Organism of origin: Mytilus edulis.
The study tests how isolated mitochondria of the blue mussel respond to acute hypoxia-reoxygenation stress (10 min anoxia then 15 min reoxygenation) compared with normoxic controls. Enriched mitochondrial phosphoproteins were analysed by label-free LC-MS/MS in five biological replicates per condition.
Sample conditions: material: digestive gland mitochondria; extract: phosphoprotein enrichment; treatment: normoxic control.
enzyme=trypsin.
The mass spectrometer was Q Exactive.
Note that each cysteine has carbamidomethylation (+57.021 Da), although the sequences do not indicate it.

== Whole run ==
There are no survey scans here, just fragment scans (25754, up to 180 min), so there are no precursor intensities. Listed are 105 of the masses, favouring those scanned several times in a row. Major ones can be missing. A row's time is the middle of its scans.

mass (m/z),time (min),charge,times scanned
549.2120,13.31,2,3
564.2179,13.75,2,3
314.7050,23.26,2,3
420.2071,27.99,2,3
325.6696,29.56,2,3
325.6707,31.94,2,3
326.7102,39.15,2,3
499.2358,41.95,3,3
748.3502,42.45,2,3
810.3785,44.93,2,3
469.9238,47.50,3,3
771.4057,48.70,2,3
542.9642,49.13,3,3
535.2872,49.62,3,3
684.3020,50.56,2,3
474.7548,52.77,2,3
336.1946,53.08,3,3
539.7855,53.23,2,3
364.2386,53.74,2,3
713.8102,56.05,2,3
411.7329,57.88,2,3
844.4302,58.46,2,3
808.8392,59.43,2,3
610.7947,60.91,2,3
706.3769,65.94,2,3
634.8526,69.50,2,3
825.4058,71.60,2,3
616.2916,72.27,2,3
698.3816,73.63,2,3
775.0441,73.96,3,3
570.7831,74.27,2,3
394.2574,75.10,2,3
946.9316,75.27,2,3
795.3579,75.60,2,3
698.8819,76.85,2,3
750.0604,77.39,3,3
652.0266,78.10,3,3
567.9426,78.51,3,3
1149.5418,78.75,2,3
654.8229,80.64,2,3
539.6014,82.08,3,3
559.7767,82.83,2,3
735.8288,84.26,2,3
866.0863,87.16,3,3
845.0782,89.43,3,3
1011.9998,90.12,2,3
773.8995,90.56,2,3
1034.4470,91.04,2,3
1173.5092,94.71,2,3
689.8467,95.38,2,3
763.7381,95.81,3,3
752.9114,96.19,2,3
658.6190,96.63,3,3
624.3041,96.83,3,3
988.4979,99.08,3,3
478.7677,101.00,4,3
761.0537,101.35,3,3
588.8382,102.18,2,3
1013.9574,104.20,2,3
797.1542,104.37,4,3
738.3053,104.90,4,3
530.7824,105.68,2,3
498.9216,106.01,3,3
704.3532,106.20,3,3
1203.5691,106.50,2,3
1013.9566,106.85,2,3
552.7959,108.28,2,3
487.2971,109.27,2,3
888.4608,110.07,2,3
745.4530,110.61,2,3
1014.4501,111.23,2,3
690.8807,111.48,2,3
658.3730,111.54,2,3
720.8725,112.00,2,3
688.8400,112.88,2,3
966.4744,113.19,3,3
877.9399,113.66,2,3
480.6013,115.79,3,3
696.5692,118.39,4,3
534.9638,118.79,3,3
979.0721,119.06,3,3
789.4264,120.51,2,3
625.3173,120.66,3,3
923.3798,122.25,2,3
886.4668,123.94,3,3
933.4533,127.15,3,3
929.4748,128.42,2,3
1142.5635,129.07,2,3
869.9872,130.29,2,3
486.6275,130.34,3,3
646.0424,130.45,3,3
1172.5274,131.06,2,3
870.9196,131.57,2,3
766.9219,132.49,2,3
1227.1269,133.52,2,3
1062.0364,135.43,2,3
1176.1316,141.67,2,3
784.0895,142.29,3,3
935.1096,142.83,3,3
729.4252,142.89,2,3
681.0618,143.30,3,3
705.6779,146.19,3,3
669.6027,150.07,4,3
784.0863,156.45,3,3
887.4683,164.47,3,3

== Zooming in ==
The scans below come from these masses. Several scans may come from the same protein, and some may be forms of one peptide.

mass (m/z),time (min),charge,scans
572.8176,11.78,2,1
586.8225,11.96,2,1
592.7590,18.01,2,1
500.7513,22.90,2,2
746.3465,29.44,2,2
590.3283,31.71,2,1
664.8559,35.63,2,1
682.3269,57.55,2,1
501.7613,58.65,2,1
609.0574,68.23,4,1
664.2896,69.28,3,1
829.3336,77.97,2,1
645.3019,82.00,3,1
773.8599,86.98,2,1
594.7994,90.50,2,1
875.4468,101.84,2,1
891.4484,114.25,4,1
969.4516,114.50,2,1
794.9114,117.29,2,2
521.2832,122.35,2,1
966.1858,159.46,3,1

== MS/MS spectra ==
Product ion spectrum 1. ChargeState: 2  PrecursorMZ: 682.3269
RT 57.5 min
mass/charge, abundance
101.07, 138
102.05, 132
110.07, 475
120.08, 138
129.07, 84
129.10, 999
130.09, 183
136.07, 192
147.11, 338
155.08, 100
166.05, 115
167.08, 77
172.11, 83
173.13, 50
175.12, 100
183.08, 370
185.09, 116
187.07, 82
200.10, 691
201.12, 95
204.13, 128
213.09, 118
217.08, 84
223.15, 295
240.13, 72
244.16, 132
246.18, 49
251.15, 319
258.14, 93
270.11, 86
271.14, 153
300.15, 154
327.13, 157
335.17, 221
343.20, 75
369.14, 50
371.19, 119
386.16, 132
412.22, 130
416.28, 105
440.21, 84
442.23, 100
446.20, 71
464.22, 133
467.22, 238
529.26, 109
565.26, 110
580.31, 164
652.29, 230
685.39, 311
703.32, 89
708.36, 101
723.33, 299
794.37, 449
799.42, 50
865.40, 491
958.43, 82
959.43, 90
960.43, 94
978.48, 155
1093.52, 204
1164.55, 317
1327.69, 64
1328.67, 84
Candidate: AQADLAAASTEMGK
How sure: confident, 99%
Other contenders: none
Peaks accounted for:
101.07 → immonium Q
102.05 → immonium E
129.10 → y1-H2O
130.09 → y1-NH3
147.11 → y1
172.11 → a2
183.08 → b2-NH3
187.07 → internal AD
200.10 → b2
204.13 → y2
271.14 → b3
300.15 → internal ADL
335.17 → y3
369.14 → b4-NH3
371.19 → internal ADLA
386.16 → b4
446.20 → y4-H2O
464.22 → y4
565.26 → y5
652.29 → y6
723.33 → y7
794.37 → y8
865.40 → y9
978.48 → y10
1093.52 → y11
1164.55 → y12

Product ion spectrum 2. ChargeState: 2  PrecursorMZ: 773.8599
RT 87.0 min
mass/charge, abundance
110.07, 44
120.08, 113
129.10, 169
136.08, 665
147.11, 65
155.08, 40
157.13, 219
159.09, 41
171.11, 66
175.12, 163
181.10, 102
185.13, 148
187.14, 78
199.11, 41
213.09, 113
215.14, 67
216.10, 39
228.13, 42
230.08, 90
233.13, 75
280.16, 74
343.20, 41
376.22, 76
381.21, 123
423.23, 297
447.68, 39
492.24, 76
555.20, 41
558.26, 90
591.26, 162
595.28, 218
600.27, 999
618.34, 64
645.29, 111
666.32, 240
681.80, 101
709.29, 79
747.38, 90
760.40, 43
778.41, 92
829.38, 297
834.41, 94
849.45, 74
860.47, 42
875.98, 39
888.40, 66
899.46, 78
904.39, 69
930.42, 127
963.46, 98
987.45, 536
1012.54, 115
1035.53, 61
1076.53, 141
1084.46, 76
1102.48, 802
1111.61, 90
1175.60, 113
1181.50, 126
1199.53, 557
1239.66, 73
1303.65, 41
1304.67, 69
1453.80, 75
Candidate: AIYPN[Deamidated]GTYAGDTFR
How sure: confident, 99%
Other contenders: none
Peaks accounted for:
120.08 → immonium F
136.08 → immonium Y
157.13 → a2
175.12 → y1
185.13 → b2
213.09 → internal PN[Deamidated]
423.23 → y3
591.26 → y11-H2O 2+
595.28 → y5
600.27 → y11 2+
666.32 → y6
681.80 → y12 2+
829.38 → y7
930.42 → y8
987.45 → y9
1084.46 → y10-H2O
1102.48 → y10
1199.53 → y11

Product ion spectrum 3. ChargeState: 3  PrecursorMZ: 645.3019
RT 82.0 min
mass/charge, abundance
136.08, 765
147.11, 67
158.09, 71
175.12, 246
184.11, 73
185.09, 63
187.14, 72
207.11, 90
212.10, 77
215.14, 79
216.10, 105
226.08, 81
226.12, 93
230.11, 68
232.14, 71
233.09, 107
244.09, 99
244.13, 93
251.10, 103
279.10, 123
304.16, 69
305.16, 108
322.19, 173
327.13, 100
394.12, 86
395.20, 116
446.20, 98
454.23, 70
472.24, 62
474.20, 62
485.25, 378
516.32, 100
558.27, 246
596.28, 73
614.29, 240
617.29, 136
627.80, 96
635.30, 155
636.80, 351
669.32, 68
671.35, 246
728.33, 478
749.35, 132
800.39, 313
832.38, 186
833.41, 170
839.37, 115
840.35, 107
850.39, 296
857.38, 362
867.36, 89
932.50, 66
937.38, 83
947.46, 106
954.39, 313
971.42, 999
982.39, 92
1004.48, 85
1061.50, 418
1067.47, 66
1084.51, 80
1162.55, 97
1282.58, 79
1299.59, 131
Candidate: YDDKINTLNENEYFR
How sure: confident, 99%
Other contenders: none
Peaks accounted for:
136.08 → immonium Y
158.09 → y1-NH3
175.12 → y1
187.14 → internal TL-CO
215.14 → internal TL
216.10 → internal NT
226.08 → internal NE-H2O
244.09 → internal NE
244.13 → internal DK
251.10 → a2
279.10 → b2
305.16 → y2-NH3
322.19 → y2
394.12 → b3
472.24 → internal DDKI
485.25 → y3
596.28 → y4-H2O
614.29 → y4
617.29 → b5-H2O
635.30 → b5
728.33 → y5
749.35 → b6
832.38 → b7-H2O
839.37 → y6-H2O
840.35 → y6-NH3
850.39 → b7
857.38 → y6
954.39 → y7-NH3
971.42 → y7
1067.47 → y8-NH3
1084.51 → y8
1282.58 → y10-NH3
1299.59 → y10

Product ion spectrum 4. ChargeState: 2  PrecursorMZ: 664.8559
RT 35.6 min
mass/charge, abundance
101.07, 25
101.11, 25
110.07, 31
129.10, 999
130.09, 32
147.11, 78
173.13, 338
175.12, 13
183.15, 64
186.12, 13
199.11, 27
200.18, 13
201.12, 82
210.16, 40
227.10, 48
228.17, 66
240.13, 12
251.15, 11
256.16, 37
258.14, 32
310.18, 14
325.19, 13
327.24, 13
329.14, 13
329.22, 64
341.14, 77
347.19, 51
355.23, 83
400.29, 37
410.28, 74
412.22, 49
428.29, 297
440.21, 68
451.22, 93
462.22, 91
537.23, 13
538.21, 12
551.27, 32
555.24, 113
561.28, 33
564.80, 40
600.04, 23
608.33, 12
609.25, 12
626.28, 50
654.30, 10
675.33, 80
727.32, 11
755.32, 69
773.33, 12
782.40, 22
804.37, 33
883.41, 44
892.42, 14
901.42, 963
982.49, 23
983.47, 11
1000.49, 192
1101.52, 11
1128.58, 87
Candidate: TVKVPENVDAEK
How sure: confident, 99%
Other contenders: none
Peaks accounted for:
101.11 → immonium K
129.10 → y1-H2O
130.09 → y1-NH3
147.11 → y1
173.13 → a2
199.11 → internal PE-CO
200.18 → internal VK-CO
201.12 → b2
227.10 → internal PE
228.17 → internal VK
258.14 → y2-H2O
327.24 → internal VKV
329.14 → internal NVD
329.22 → b3
341.14 → internal PEN
347.19 → y3
400.29 → a4
410.28 → b4-H2O
428.29 → b4
440.21 → internal VPEN
451.22 → y8 2+
462.22 → y4
555.24 → internal PENVD
561.28 → y5
564.80 → y10 2+
626.28 → internal PENVDA
675.33 → y6
804.37 → y7
883.41 → y8-H2O
901.42 → y8
982.49 → y9-H2O
983.47 → y9-NH3
1000.49 → y9
1128.58 → y10

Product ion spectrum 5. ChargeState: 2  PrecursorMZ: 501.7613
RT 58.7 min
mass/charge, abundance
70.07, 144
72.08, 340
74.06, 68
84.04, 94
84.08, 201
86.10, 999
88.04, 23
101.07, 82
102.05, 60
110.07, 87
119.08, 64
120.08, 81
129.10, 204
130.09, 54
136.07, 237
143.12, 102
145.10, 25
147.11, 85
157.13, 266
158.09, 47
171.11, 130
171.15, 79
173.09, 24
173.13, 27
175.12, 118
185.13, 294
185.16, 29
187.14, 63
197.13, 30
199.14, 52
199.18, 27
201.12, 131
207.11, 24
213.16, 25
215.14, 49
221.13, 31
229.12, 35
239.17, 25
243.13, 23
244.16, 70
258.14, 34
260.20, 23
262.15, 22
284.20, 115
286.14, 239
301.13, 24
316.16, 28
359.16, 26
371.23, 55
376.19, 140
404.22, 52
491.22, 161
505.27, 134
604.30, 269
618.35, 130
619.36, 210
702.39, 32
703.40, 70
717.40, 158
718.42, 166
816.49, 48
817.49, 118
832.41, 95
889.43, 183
Candidate: LGDIIDNSR
How sure: confident, 99%
Other contenders: none
Peaks accounted for:
86.10 → immonium L/I
88.04 → immonium D
143.12 → a2
158.09 → y1-NH3
171.11 → b2
175.12 → y1
258.14 → a3
262.15 → y2
286.14 → b3
359.16 → y3-NH3
376.19 → y3
491.22 → y4
604.30 → y5
832.41 → y7
889.43 → y8

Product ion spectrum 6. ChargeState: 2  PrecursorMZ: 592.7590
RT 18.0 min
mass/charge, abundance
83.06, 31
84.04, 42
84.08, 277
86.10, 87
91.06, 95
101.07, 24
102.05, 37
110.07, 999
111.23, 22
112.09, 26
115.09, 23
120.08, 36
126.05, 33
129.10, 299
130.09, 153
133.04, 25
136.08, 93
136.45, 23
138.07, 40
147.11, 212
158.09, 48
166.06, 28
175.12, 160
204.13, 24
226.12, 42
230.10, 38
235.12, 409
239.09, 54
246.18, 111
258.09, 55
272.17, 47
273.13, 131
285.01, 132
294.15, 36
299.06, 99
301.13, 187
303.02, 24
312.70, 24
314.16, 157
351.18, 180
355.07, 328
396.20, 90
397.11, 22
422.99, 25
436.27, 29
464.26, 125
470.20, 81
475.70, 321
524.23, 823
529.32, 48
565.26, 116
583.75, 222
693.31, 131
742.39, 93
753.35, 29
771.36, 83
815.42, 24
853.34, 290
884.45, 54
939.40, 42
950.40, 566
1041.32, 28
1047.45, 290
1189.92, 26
Candidate: HPPCQGMAMR
How sure: confident, 99%
Other contenders: none
Peaks accounted for:
84.04 → immonium Q-NH3
101.07 → immonium Q
110.07 → immonium H
112.09 → immonium R-NH3
133.04 → immonium C(cam)
158.09 → y1-NH3
175.12 → y1
230.10 → internal PC-CO
235.12 → b2
258.09 → internal PC
314.16 → b3-H2O
475.70 → y8 2+
524.23 → y9 2+
583.75 → parent-H2O 2+
693.31 → y6
853.34 → y7
950.40 → y8
1047.45 → y9

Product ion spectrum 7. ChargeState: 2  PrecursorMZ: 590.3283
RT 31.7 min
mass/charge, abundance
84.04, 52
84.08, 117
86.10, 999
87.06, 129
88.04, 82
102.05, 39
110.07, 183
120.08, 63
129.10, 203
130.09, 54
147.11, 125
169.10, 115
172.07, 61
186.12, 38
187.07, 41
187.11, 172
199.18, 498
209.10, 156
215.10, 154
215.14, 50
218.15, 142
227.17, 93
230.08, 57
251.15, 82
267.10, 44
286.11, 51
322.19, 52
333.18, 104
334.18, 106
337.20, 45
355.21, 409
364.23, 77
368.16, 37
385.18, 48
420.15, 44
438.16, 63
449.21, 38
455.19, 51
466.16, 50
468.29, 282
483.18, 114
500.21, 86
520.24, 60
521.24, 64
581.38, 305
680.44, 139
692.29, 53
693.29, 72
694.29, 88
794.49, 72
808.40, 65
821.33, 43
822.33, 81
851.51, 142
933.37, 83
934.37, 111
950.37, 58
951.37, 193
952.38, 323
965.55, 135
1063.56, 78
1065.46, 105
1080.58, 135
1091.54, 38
Candidate: VDNGNVIIHAK
How sure: confident, 99%
Other contenders: none
Peaks accounted for:
84.08 → immonium K-NH3
86.10 → immonium L/I
87.06 → immonium N
88.04 → immonium D
110.07 → immonium H
129.10 → y1-H2O
130.09 → y1-NH3
147.11 → y1
172.07 → internal NG
187.11 → a2
199.18 → internal II-CO
209.10 → internal HA
215.10 → b2
218.15 → y2
227.17 → internal II
230.08 → internal DN
251.15 → internal IH
286.11 → internal NGN
322.19 → internal IHA
337.20 → y3-H2O
355.21 → y3
364.23 → internal IIH
368.16 → b4-H2O
385.18 → internal NGNV
468.29 → y4
483.18 → b5-NH3
500.21 → b5
581.38 → y5
680.44 → y6
794.49 → y7
851.51 → y8
965.55 → y9
1080.58 → y10

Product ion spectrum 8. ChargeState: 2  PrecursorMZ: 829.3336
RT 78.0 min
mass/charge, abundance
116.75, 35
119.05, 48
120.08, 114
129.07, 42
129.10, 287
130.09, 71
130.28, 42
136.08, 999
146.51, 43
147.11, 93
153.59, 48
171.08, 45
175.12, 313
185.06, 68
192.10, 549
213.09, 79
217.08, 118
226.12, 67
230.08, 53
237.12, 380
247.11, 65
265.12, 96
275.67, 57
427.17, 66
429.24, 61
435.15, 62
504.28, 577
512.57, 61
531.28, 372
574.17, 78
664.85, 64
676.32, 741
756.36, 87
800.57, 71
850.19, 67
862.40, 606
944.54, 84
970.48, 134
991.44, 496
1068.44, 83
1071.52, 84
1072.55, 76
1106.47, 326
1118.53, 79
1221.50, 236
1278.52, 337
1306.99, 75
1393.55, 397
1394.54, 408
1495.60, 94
Candidate: YTDGN[Deamidated]DEWGDTVER
How sure: confident, 99%
Other contenders: none
Peaks accounted for:
136.08 → immonium Y
175.12 → y1
217.08 → internal TD
237.12 → a2
247.11 → b2-H2O
265.12 → b2
504.28 → y4
676.32 → y6
862.40 → y7
991.44 → y8
1106.47 → y9
1221.50 → y10
1278.52 → y11
1393.55 → y12

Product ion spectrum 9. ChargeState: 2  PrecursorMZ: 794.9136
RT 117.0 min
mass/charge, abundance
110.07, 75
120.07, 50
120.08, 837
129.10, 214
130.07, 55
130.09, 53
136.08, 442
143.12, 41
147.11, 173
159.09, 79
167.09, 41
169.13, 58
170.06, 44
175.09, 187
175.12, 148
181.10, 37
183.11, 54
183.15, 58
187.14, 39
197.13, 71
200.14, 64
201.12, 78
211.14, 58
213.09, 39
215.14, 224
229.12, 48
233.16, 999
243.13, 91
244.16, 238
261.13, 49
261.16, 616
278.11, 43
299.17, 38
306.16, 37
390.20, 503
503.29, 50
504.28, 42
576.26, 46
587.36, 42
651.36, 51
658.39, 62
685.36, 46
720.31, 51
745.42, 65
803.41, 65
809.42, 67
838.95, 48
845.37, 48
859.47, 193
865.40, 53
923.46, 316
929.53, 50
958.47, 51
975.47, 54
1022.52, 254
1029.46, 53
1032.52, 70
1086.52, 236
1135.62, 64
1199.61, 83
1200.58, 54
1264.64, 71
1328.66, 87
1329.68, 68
Candidate: FIELYNSAFM[Oxidation]LPK
How sure: probable, 90%
Other contenders: none
Peaks accounted for:
120.08 → immonium F
129.10 → y1-H2O
130.09 → y1-NH3
136.08 → immonium Y
147.11 → y1
183.15 → internal LP-CO
211.14 → internal LP
215.14 → internal IE-CO
233.16 → a2
243.13 → internal IE
244.16 → y2
261.16 → b2
278.11 → internal YN
390.20 → b3
503.29 → b4
504.28 → y4
651.36 → y5
658.39 → y6-CH4SO
745.42 → y7-CH4SO
809.42 → y7
859.47 → y8-CH4SO
923.46 → y8
1022.52 → y9-CH4SO
1086.52 → y9
1199.61 → y10
1328.66 → y11

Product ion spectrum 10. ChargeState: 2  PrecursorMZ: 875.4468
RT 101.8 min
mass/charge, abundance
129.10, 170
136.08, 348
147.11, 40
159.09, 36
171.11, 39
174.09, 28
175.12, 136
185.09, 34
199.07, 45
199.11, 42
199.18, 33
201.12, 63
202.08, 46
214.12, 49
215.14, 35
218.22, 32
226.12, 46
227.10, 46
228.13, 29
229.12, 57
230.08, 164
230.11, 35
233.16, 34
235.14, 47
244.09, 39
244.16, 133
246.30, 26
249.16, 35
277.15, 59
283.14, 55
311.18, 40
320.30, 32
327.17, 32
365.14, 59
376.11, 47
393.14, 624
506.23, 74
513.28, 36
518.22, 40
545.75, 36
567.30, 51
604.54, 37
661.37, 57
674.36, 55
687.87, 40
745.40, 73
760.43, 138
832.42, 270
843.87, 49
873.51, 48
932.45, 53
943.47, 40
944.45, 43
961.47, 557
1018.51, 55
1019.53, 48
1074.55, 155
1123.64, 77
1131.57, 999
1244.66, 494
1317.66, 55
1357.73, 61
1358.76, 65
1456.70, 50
Candidate: NDYLLGIESANASINR
How sure: confident, 99%
Other contenders: none
Peaks accounted for:
136.08 → immonium Y
171.11 → internal LG
175.12 → y1
201.12 → internal SI
202.08 → a2
228.13 → internal IN
230.08 → b2
249.16 → internal YL-CO
277.15 → internal YL
365.14 → a3
376.11 → b3-NH3
393.14 → b3
506.23 → b4
674.36 → y6
745.40 → y7
832.42 → y8
943.47 → y9-H2O
944.45 → y9-NH3
961.47 → y9
1074.55 → y10
1131.57 → y11
1244.66 → y12
1357.73 → y13

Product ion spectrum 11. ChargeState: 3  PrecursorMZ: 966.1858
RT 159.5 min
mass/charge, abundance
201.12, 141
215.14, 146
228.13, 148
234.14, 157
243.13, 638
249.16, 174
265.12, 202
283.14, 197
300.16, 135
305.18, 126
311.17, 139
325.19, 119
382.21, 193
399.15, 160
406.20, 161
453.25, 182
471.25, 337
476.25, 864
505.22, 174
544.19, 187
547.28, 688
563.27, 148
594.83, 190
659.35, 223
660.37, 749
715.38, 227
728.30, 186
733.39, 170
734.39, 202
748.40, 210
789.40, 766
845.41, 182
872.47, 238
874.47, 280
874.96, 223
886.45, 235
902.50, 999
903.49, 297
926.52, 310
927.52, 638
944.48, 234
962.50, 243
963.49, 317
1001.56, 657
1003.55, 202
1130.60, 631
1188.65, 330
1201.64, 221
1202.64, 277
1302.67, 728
Candidate: not identified

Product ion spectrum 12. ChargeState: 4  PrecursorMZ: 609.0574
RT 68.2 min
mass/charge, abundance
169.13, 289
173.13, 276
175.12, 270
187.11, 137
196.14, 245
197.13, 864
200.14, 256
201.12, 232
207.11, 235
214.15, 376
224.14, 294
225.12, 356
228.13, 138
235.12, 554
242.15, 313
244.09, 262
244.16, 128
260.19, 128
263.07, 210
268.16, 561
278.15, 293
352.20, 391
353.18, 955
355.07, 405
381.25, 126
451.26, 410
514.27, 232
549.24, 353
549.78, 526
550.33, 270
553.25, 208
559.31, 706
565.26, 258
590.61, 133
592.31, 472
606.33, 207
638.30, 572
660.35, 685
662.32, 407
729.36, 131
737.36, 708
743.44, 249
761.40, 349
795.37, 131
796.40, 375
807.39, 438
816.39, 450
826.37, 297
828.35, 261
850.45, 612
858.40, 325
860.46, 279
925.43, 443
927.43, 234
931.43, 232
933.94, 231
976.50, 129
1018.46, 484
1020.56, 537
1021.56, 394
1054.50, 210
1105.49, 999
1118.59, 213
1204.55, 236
Candidate: QLQVVPHEGGALVSSDSHSNLMK
How sure: probable, 90%
Other contenders: none
Peaks accounted for:
214.15 → a2
224.14 → b2-H2O
225.12 → b2-NH3
242.15 → b2
244.09 → internal EGG
278.15 → y2
352.20 → b3-H2O
353.18 → b3-NH3
451.26 → b4-H2O
514.27 → b10-H2O 2+
549.24 → internal PHEGGA
549.78 → b11-H2O 2+
550.33 → b5-H2O
553.25 → y10 2+
592.31 → y5
606.33 → b12-H2O 2+
729.36 → y6
816.39 → y7
931.43 → y8
1018.46 → y9
1105.49 → y10
1204.55 → y11

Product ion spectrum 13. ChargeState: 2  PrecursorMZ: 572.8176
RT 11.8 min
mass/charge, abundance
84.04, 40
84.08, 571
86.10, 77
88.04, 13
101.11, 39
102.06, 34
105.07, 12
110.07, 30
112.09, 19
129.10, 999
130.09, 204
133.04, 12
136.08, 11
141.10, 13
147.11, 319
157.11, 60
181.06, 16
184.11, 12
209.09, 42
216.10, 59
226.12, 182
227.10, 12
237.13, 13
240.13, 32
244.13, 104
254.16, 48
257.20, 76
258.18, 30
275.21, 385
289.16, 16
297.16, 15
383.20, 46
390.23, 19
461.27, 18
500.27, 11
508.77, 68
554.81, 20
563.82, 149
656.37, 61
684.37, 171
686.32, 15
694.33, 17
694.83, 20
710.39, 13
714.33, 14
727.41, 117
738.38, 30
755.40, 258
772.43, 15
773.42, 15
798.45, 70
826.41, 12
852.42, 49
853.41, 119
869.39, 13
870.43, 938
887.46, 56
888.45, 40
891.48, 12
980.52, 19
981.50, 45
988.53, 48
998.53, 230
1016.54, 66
Candidate: RPETSLADKK
How sure: confident, 99%
Other contenders: none
Peaks accounted for:
84.04 → immonium E-H2O
84.08 → immonium K-NH3
86.10 → immonium L/I
88.04 → immonium D
101.11 → immonium K
102.06 → immonium E
112.09 → immonium R-NH3
129.10 → y1-H2O
130.09 → y1-NH3
147.11 → y1
209.09 → internal PE-H2O
227.10 → internal PE
237.13 → b2-NH3
244.13 → internal DK
254.16 → b2
257.20 → y2-H2O
258.18 → y2-NH3
275.21 → y2
383.20 → b3
390.23 → y3
461.27 → y4
563.82 → parent-H2O 2+
656.37 → a6
684.37 → b6
727.41 → a7
738.38 → b7-NH3
755.40 → b7
852.42 → b8-H2O
853.41 → b8-NH3
870.43 → b8
891.48 → y8
980.52 → b9-H2O
981.50 → b9-NH3
988.53 → y9
998.53 → b9

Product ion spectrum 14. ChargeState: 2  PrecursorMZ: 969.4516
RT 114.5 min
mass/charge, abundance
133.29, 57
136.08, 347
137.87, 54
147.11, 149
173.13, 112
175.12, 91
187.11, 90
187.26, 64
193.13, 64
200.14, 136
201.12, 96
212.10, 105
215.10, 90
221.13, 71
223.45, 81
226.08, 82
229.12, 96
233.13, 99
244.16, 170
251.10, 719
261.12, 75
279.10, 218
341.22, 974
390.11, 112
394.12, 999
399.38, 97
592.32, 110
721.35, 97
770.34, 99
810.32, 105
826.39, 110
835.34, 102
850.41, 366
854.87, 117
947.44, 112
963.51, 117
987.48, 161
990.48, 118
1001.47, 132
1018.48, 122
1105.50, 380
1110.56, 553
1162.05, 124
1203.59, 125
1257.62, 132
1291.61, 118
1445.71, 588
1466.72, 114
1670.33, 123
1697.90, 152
Candidate: DYDVSTFFLEENHPPK
How sure: confident, 99%
Other contenders: none
Peaks accounted for:
136.08 → immonium Y
147.11 → y1
187.11 → internal VS
215.10 → internal DV
244.16 → y2
251.10 → a2
279.10 → b2
341.22 → y3
394.12 → b3
592.32 → y5
810.32 → b7-H2O
850.41 → y7
1110.56 → y9
1257.62 → y10
1445.71 → y12

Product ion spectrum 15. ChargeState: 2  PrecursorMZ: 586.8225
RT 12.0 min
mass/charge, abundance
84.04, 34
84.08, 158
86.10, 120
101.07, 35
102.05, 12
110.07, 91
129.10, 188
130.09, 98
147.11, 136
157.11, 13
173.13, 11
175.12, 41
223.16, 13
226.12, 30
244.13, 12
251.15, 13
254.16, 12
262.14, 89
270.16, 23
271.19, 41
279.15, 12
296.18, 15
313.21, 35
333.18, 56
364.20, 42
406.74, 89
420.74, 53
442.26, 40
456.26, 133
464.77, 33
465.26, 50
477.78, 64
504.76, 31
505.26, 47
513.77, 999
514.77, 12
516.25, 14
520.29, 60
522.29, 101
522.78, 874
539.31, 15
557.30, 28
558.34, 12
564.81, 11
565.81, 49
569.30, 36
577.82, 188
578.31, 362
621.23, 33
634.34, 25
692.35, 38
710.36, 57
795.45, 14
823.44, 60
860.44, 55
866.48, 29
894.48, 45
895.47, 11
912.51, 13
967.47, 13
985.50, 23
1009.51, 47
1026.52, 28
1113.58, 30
Candidate: RRPETSLADK
How sure: confident, 99%
Other contenders: none
Peaks accounted for:
84.04 → immonium E-H2O
84.08 → immonium K-NH3
86.10 → immonium L/I
102.05 → immonium E
129.10 → y1-H2O
130.09 → y1-NH3
147.11 → y1
244.13 → y2-H2O
254.16 → internal RP
262.14 → y2
296.18 → b2-NH3
313.21 → b2
333.18 → y3
364.20 → b6 2+
420.74 → b7 2+
456.26 → b8 2+
504.76 → b9-H2O 2+
505.26 → b9-NH3 2+
513.77 → b9 2+
539.31 → b4
577.82 → parent-H2O 2+
578.31 → parent-NH3 2+
634.34 → y6
710.36 → b6-NH3
823.44 → b7-NH3
860.44 → y8
894.48 → b8-NH3
1009.51 → b9-NH3

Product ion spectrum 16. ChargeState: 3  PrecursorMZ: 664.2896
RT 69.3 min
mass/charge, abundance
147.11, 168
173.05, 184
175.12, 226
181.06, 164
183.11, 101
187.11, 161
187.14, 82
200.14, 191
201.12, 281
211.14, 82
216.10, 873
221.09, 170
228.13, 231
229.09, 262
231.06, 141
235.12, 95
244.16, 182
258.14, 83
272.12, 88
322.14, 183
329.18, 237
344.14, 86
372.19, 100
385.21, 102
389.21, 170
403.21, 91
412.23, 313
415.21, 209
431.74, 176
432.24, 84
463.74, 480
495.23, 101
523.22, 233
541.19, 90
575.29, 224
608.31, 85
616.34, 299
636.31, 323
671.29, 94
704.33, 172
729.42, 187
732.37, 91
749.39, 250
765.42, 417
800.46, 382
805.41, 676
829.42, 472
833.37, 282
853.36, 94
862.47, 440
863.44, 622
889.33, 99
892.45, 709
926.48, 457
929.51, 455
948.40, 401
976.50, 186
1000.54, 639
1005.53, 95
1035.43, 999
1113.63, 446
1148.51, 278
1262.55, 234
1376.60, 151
Candidate: no reliable match

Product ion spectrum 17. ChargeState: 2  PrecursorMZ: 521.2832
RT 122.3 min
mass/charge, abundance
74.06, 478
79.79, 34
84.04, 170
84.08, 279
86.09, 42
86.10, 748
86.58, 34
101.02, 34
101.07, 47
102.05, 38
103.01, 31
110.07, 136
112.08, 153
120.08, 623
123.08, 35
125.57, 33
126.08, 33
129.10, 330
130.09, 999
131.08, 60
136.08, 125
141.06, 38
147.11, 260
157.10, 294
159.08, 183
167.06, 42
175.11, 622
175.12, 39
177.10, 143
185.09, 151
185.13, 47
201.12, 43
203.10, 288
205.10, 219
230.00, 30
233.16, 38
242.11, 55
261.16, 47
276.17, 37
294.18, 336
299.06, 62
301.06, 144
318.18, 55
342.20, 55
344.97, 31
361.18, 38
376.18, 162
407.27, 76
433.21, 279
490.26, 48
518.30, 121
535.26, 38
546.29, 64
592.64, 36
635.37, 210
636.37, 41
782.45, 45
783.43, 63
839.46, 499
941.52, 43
Candidate: TTGFLDIFK
How sure: confident, 99%
Other contenders: none
Peaks accounted for:
74.06 → a1
84.08 → immonium K-NH3
86.10 → immonium L/I
120.08 → immonium F
129.10 → y1-H2O
130.09 → y1-NH3
131.08 → internal TG-CO
141.06 → internal TG-H2O
147.11 → y1
159.08 → internal TG
175.11 → a2
177.10 → internal GF-CO
185.09 → b2-H2O
203.10 → b2
205.10 → internal GF
233.16 → internal FL-CO
242.11 → b3-H2O
261.16 → internal FL
276.17 → y2-H2O
294.18 → y2
318.18 → internal GFL
342.20 → internal LDI
376.18 → internal FLD
407.27 → y3
433.21 → internal GFLD
635.37 → y5
782.45 → y6
839.46 → y7

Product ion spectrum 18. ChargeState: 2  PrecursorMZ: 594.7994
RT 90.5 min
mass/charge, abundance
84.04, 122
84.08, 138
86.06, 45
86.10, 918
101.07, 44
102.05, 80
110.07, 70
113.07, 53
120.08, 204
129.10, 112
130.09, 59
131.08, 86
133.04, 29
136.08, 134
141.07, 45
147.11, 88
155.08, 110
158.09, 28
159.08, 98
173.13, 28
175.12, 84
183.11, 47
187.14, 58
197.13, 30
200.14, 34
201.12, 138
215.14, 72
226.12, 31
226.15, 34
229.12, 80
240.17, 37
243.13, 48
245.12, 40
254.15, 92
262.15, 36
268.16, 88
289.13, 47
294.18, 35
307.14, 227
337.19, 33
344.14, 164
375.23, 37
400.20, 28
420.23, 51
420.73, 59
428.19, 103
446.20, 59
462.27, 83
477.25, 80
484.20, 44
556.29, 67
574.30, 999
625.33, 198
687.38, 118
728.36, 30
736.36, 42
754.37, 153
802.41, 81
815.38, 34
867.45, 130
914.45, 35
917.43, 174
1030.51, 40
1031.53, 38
Candidate: GTLDDIPGLCK
How sure: confident, 99%
Other contenders: none
Peaks accounted for:
84.08 → immonium K-NH3
86.10 → immonium L/I
129.10 → y1-H2O
130.09 → y1-NH3
131.08 → a2
133.04 → immonium C(cam)
141.07 → b2-H2O
147.11 → y1
155.08 → internal PG
159.08 → b2
187.14 → internal TL-CO
197.13 → internal TL-H2O
201.12 → internal LD-CO
215.14 → internal TL
229.12 → internal LD
254.15 → b3-H2O
268.16 → internal IPG
289.13 → y2-H2O
307.14 → y2
344.14 → internal LDD
420.23 → y3
428.19 → internal PGLC
477.25 → y4
484.20 → b5-H2O
574.30 → y5
687.38 → y6
802.41 → y7
917.43 → y8

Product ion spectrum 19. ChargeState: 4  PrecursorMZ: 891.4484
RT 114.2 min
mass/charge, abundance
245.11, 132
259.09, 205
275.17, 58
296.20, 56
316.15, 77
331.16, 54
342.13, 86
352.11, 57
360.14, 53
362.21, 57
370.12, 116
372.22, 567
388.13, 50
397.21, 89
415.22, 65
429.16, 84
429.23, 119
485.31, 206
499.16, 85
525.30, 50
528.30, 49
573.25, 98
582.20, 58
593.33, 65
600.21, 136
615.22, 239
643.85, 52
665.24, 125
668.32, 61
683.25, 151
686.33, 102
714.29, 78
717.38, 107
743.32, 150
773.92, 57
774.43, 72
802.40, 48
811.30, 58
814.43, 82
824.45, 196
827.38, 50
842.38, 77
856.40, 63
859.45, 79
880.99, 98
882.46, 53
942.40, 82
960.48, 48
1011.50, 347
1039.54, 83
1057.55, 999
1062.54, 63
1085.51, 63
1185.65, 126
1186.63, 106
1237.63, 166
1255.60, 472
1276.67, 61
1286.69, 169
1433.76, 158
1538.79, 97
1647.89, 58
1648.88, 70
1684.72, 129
Candidate: unidentified

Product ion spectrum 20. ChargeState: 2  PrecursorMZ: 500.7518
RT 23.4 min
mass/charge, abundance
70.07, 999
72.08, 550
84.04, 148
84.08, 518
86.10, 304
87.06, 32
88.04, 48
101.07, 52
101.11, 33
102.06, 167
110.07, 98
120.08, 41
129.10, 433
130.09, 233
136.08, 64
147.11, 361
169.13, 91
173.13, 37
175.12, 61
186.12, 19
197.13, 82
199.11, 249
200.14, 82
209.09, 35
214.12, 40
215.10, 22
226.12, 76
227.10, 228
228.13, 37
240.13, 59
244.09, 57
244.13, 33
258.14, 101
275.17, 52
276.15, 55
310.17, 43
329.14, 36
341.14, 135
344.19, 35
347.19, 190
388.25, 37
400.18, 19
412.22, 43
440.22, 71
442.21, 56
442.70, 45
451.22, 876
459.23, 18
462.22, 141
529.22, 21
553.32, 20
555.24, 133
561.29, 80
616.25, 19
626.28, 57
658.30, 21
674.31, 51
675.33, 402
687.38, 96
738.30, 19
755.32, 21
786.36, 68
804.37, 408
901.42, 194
Compared with scan 4, this peptide measures about 328.21 Da lighter. Shared peaks include scan 4's y1, y3, y4, y5, y6, y7, y8 and y8 2+.
Candidate: VPENVDAEK
How sure: confident, 99%
Other contenders: none
Peaks accounted for:
70.07 → immonium P
72.08 → immonium V
84.04 → immonium E-H2O
84.08 → immonium K-NH3
87.06 → immonium N
88.04 → immonium D
101.11 → immonium K
102.06 → immonium E
129.10 → y1-H2O
130.09 → y1-NH3
147.11 → y1
169.13 → a2
186.12 → internal NV-CO
197.13 → b2
199.11 → internal PE-CO
209.09 → internal PE-H2O
214.12 → internal NV
215.10 → internal VD
227.10 → internal PE
244.09 → internal EN
258.14 → y2-H2O
276.15 → y2
329.14 → internal NVD
341.14 → internal PEN
347.19 → y3
400.18 → internal NVDA
412.22 → a4
440.22 → b4
442.21 → y8-H2O 2+
442.70 → y8-NH3 2+
451.22 → y8 2+
462.22 → y4
555.24 → internal PENVD
561.29 → y5
626.28 → internal PENVDA
658.30 → y6-NH3
675.33 → y6
786.36 → y7-H2O
804.37 → y7
901.42 → y8

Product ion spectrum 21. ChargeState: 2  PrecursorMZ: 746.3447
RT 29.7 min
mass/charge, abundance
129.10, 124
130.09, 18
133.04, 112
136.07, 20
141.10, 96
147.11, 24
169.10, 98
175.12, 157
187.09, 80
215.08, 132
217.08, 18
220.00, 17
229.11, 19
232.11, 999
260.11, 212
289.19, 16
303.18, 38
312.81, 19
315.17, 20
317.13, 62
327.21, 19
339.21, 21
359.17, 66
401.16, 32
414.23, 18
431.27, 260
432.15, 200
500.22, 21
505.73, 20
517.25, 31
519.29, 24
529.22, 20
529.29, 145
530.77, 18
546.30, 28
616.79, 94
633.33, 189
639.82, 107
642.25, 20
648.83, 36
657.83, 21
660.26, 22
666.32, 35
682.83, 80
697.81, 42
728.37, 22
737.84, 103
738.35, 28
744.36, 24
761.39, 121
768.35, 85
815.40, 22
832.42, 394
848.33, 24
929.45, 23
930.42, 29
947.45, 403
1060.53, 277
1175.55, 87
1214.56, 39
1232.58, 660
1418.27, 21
Candidate: CVGDLDAQSDKQR
How sure: confident, 99%
Other contenders: none
Peaks accounted for:
133.04 → a1
175.12 → y1
232.11 → a2
260.11 → b2
303.18 → y2
317.13 → b3
401.16 → internal GDLD
431.27 → y3
432.15 → b4
530.77 → y9 2+
546.30 → y4
616.79 → y11 2+
633.33 → y5
642.25 → b6-H2O
660.26 → b6
666.32 → y12 2+
737.84 → parent-NH3 2+
744.36 → y6-NH3
761.39 → y6
815.40 → y7-NH3
832.42 → y7
929.45 → y8-H2O
930.42 → y8-NH3
947.45 → y8
1060.53 → y9
1175.55 → y10
1214.56 → y11-H2O
1232.58 → y11

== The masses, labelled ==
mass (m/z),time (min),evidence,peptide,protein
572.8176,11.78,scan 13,RPETSLADKK,SHSP domain-containing protein (A0A8S3SYN5)
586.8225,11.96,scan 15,RRPETSLADK,SHSP domain-containing protein (A0A8S3SYN5)
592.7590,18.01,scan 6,HPPCQGMAMR,SHSP domain-containing protein (A0A8S3SYN5)
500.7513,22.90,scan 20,VPENVDAEK,SHSP domain-containing protein (A0A8S3SYN5)
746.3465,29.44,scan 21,CVGDLDAQSDKQR,SRGAP (A0A8S3SW40)
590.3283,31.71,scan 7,VDNGNVIIHAK,SHSP domain-containing protein (A0A8S3SYN5)
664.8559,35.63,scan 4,TVKVPENVDAEK,SHSP domain-containing protein (A0A8S3SYN5)
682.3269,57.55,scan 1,AQADLAAASTEMGK,F-ATPase delta subunit (A0A8S3Q2E4)
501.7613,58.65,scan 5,LGDIIDNSR,SRGAP (A0A8S3SW40)
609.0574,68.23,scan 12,QLQVVPHEGGALVSSDSHSNLMK,SHSP domain-containing protein (A0A8S3SYN5)
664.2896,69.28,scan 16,unassigned,-
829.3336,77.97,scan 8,YTDGN[Deamidated]DEWGDTVER,SHSP domain-containing protein (A0A8S3SYN5)
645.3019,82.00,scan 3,YDDKINTLNENEYFR,E3 ubiquitin-protein ligase CBL (A0A8S3QIL2)
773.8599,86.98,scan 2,AIYPN[Deamidated]GTYAGDTFR,E3 ubiquitin-protein ligase CBL (A0A8S3QIL2)
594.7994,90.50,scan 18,GTLDDIPGLCK,SERINC1_3 (A0A8S3TMB9)
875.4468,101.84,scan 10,NDYLLGIESANASINR,SRGAP (A0A8S3SW40)
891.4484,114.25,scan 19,unassigned,-
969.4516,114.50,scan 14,DYDVSTFFLEENHPPK,SRGAP (A0A8S3SW40)
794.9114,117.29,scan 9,FIELYNSAFM[Oxidation]LPK,SRGAP (A0A8S3SW40)
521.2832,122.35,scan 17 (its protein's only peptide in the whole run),TTGFLDIFK,protein-tyrosine-phosphatase (A0A8S3SAQ4) (rests on one peptide)
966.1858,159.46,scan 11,unassigned,-

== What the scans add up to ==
- Scans 2 and 3: 2 peptides of E3 ubiquitin-protein ligase CBL (MEDL_9539, A0A8S3QIL2). These scans cover residues 80-94 and 145-158 of its 175 residues.
- Scans 4, 6, 7, 8, 12, 13, 15 and 20: 8 peptides of SHSP domain-containing protein (MEDL_36713, A0A8S3SYN5). These scans cover residues 41-50, 53-63, 82-106, 109-120 and 144-166 of its 247 residues.
- Scans 5, 9, 10, 14 and 21: 5 peptides of SRGAP (MEDL_34424, A0A8S3SW40). These scans cover residues 111-119, 215-230, 279-304 and 369-384 of its 396 residues.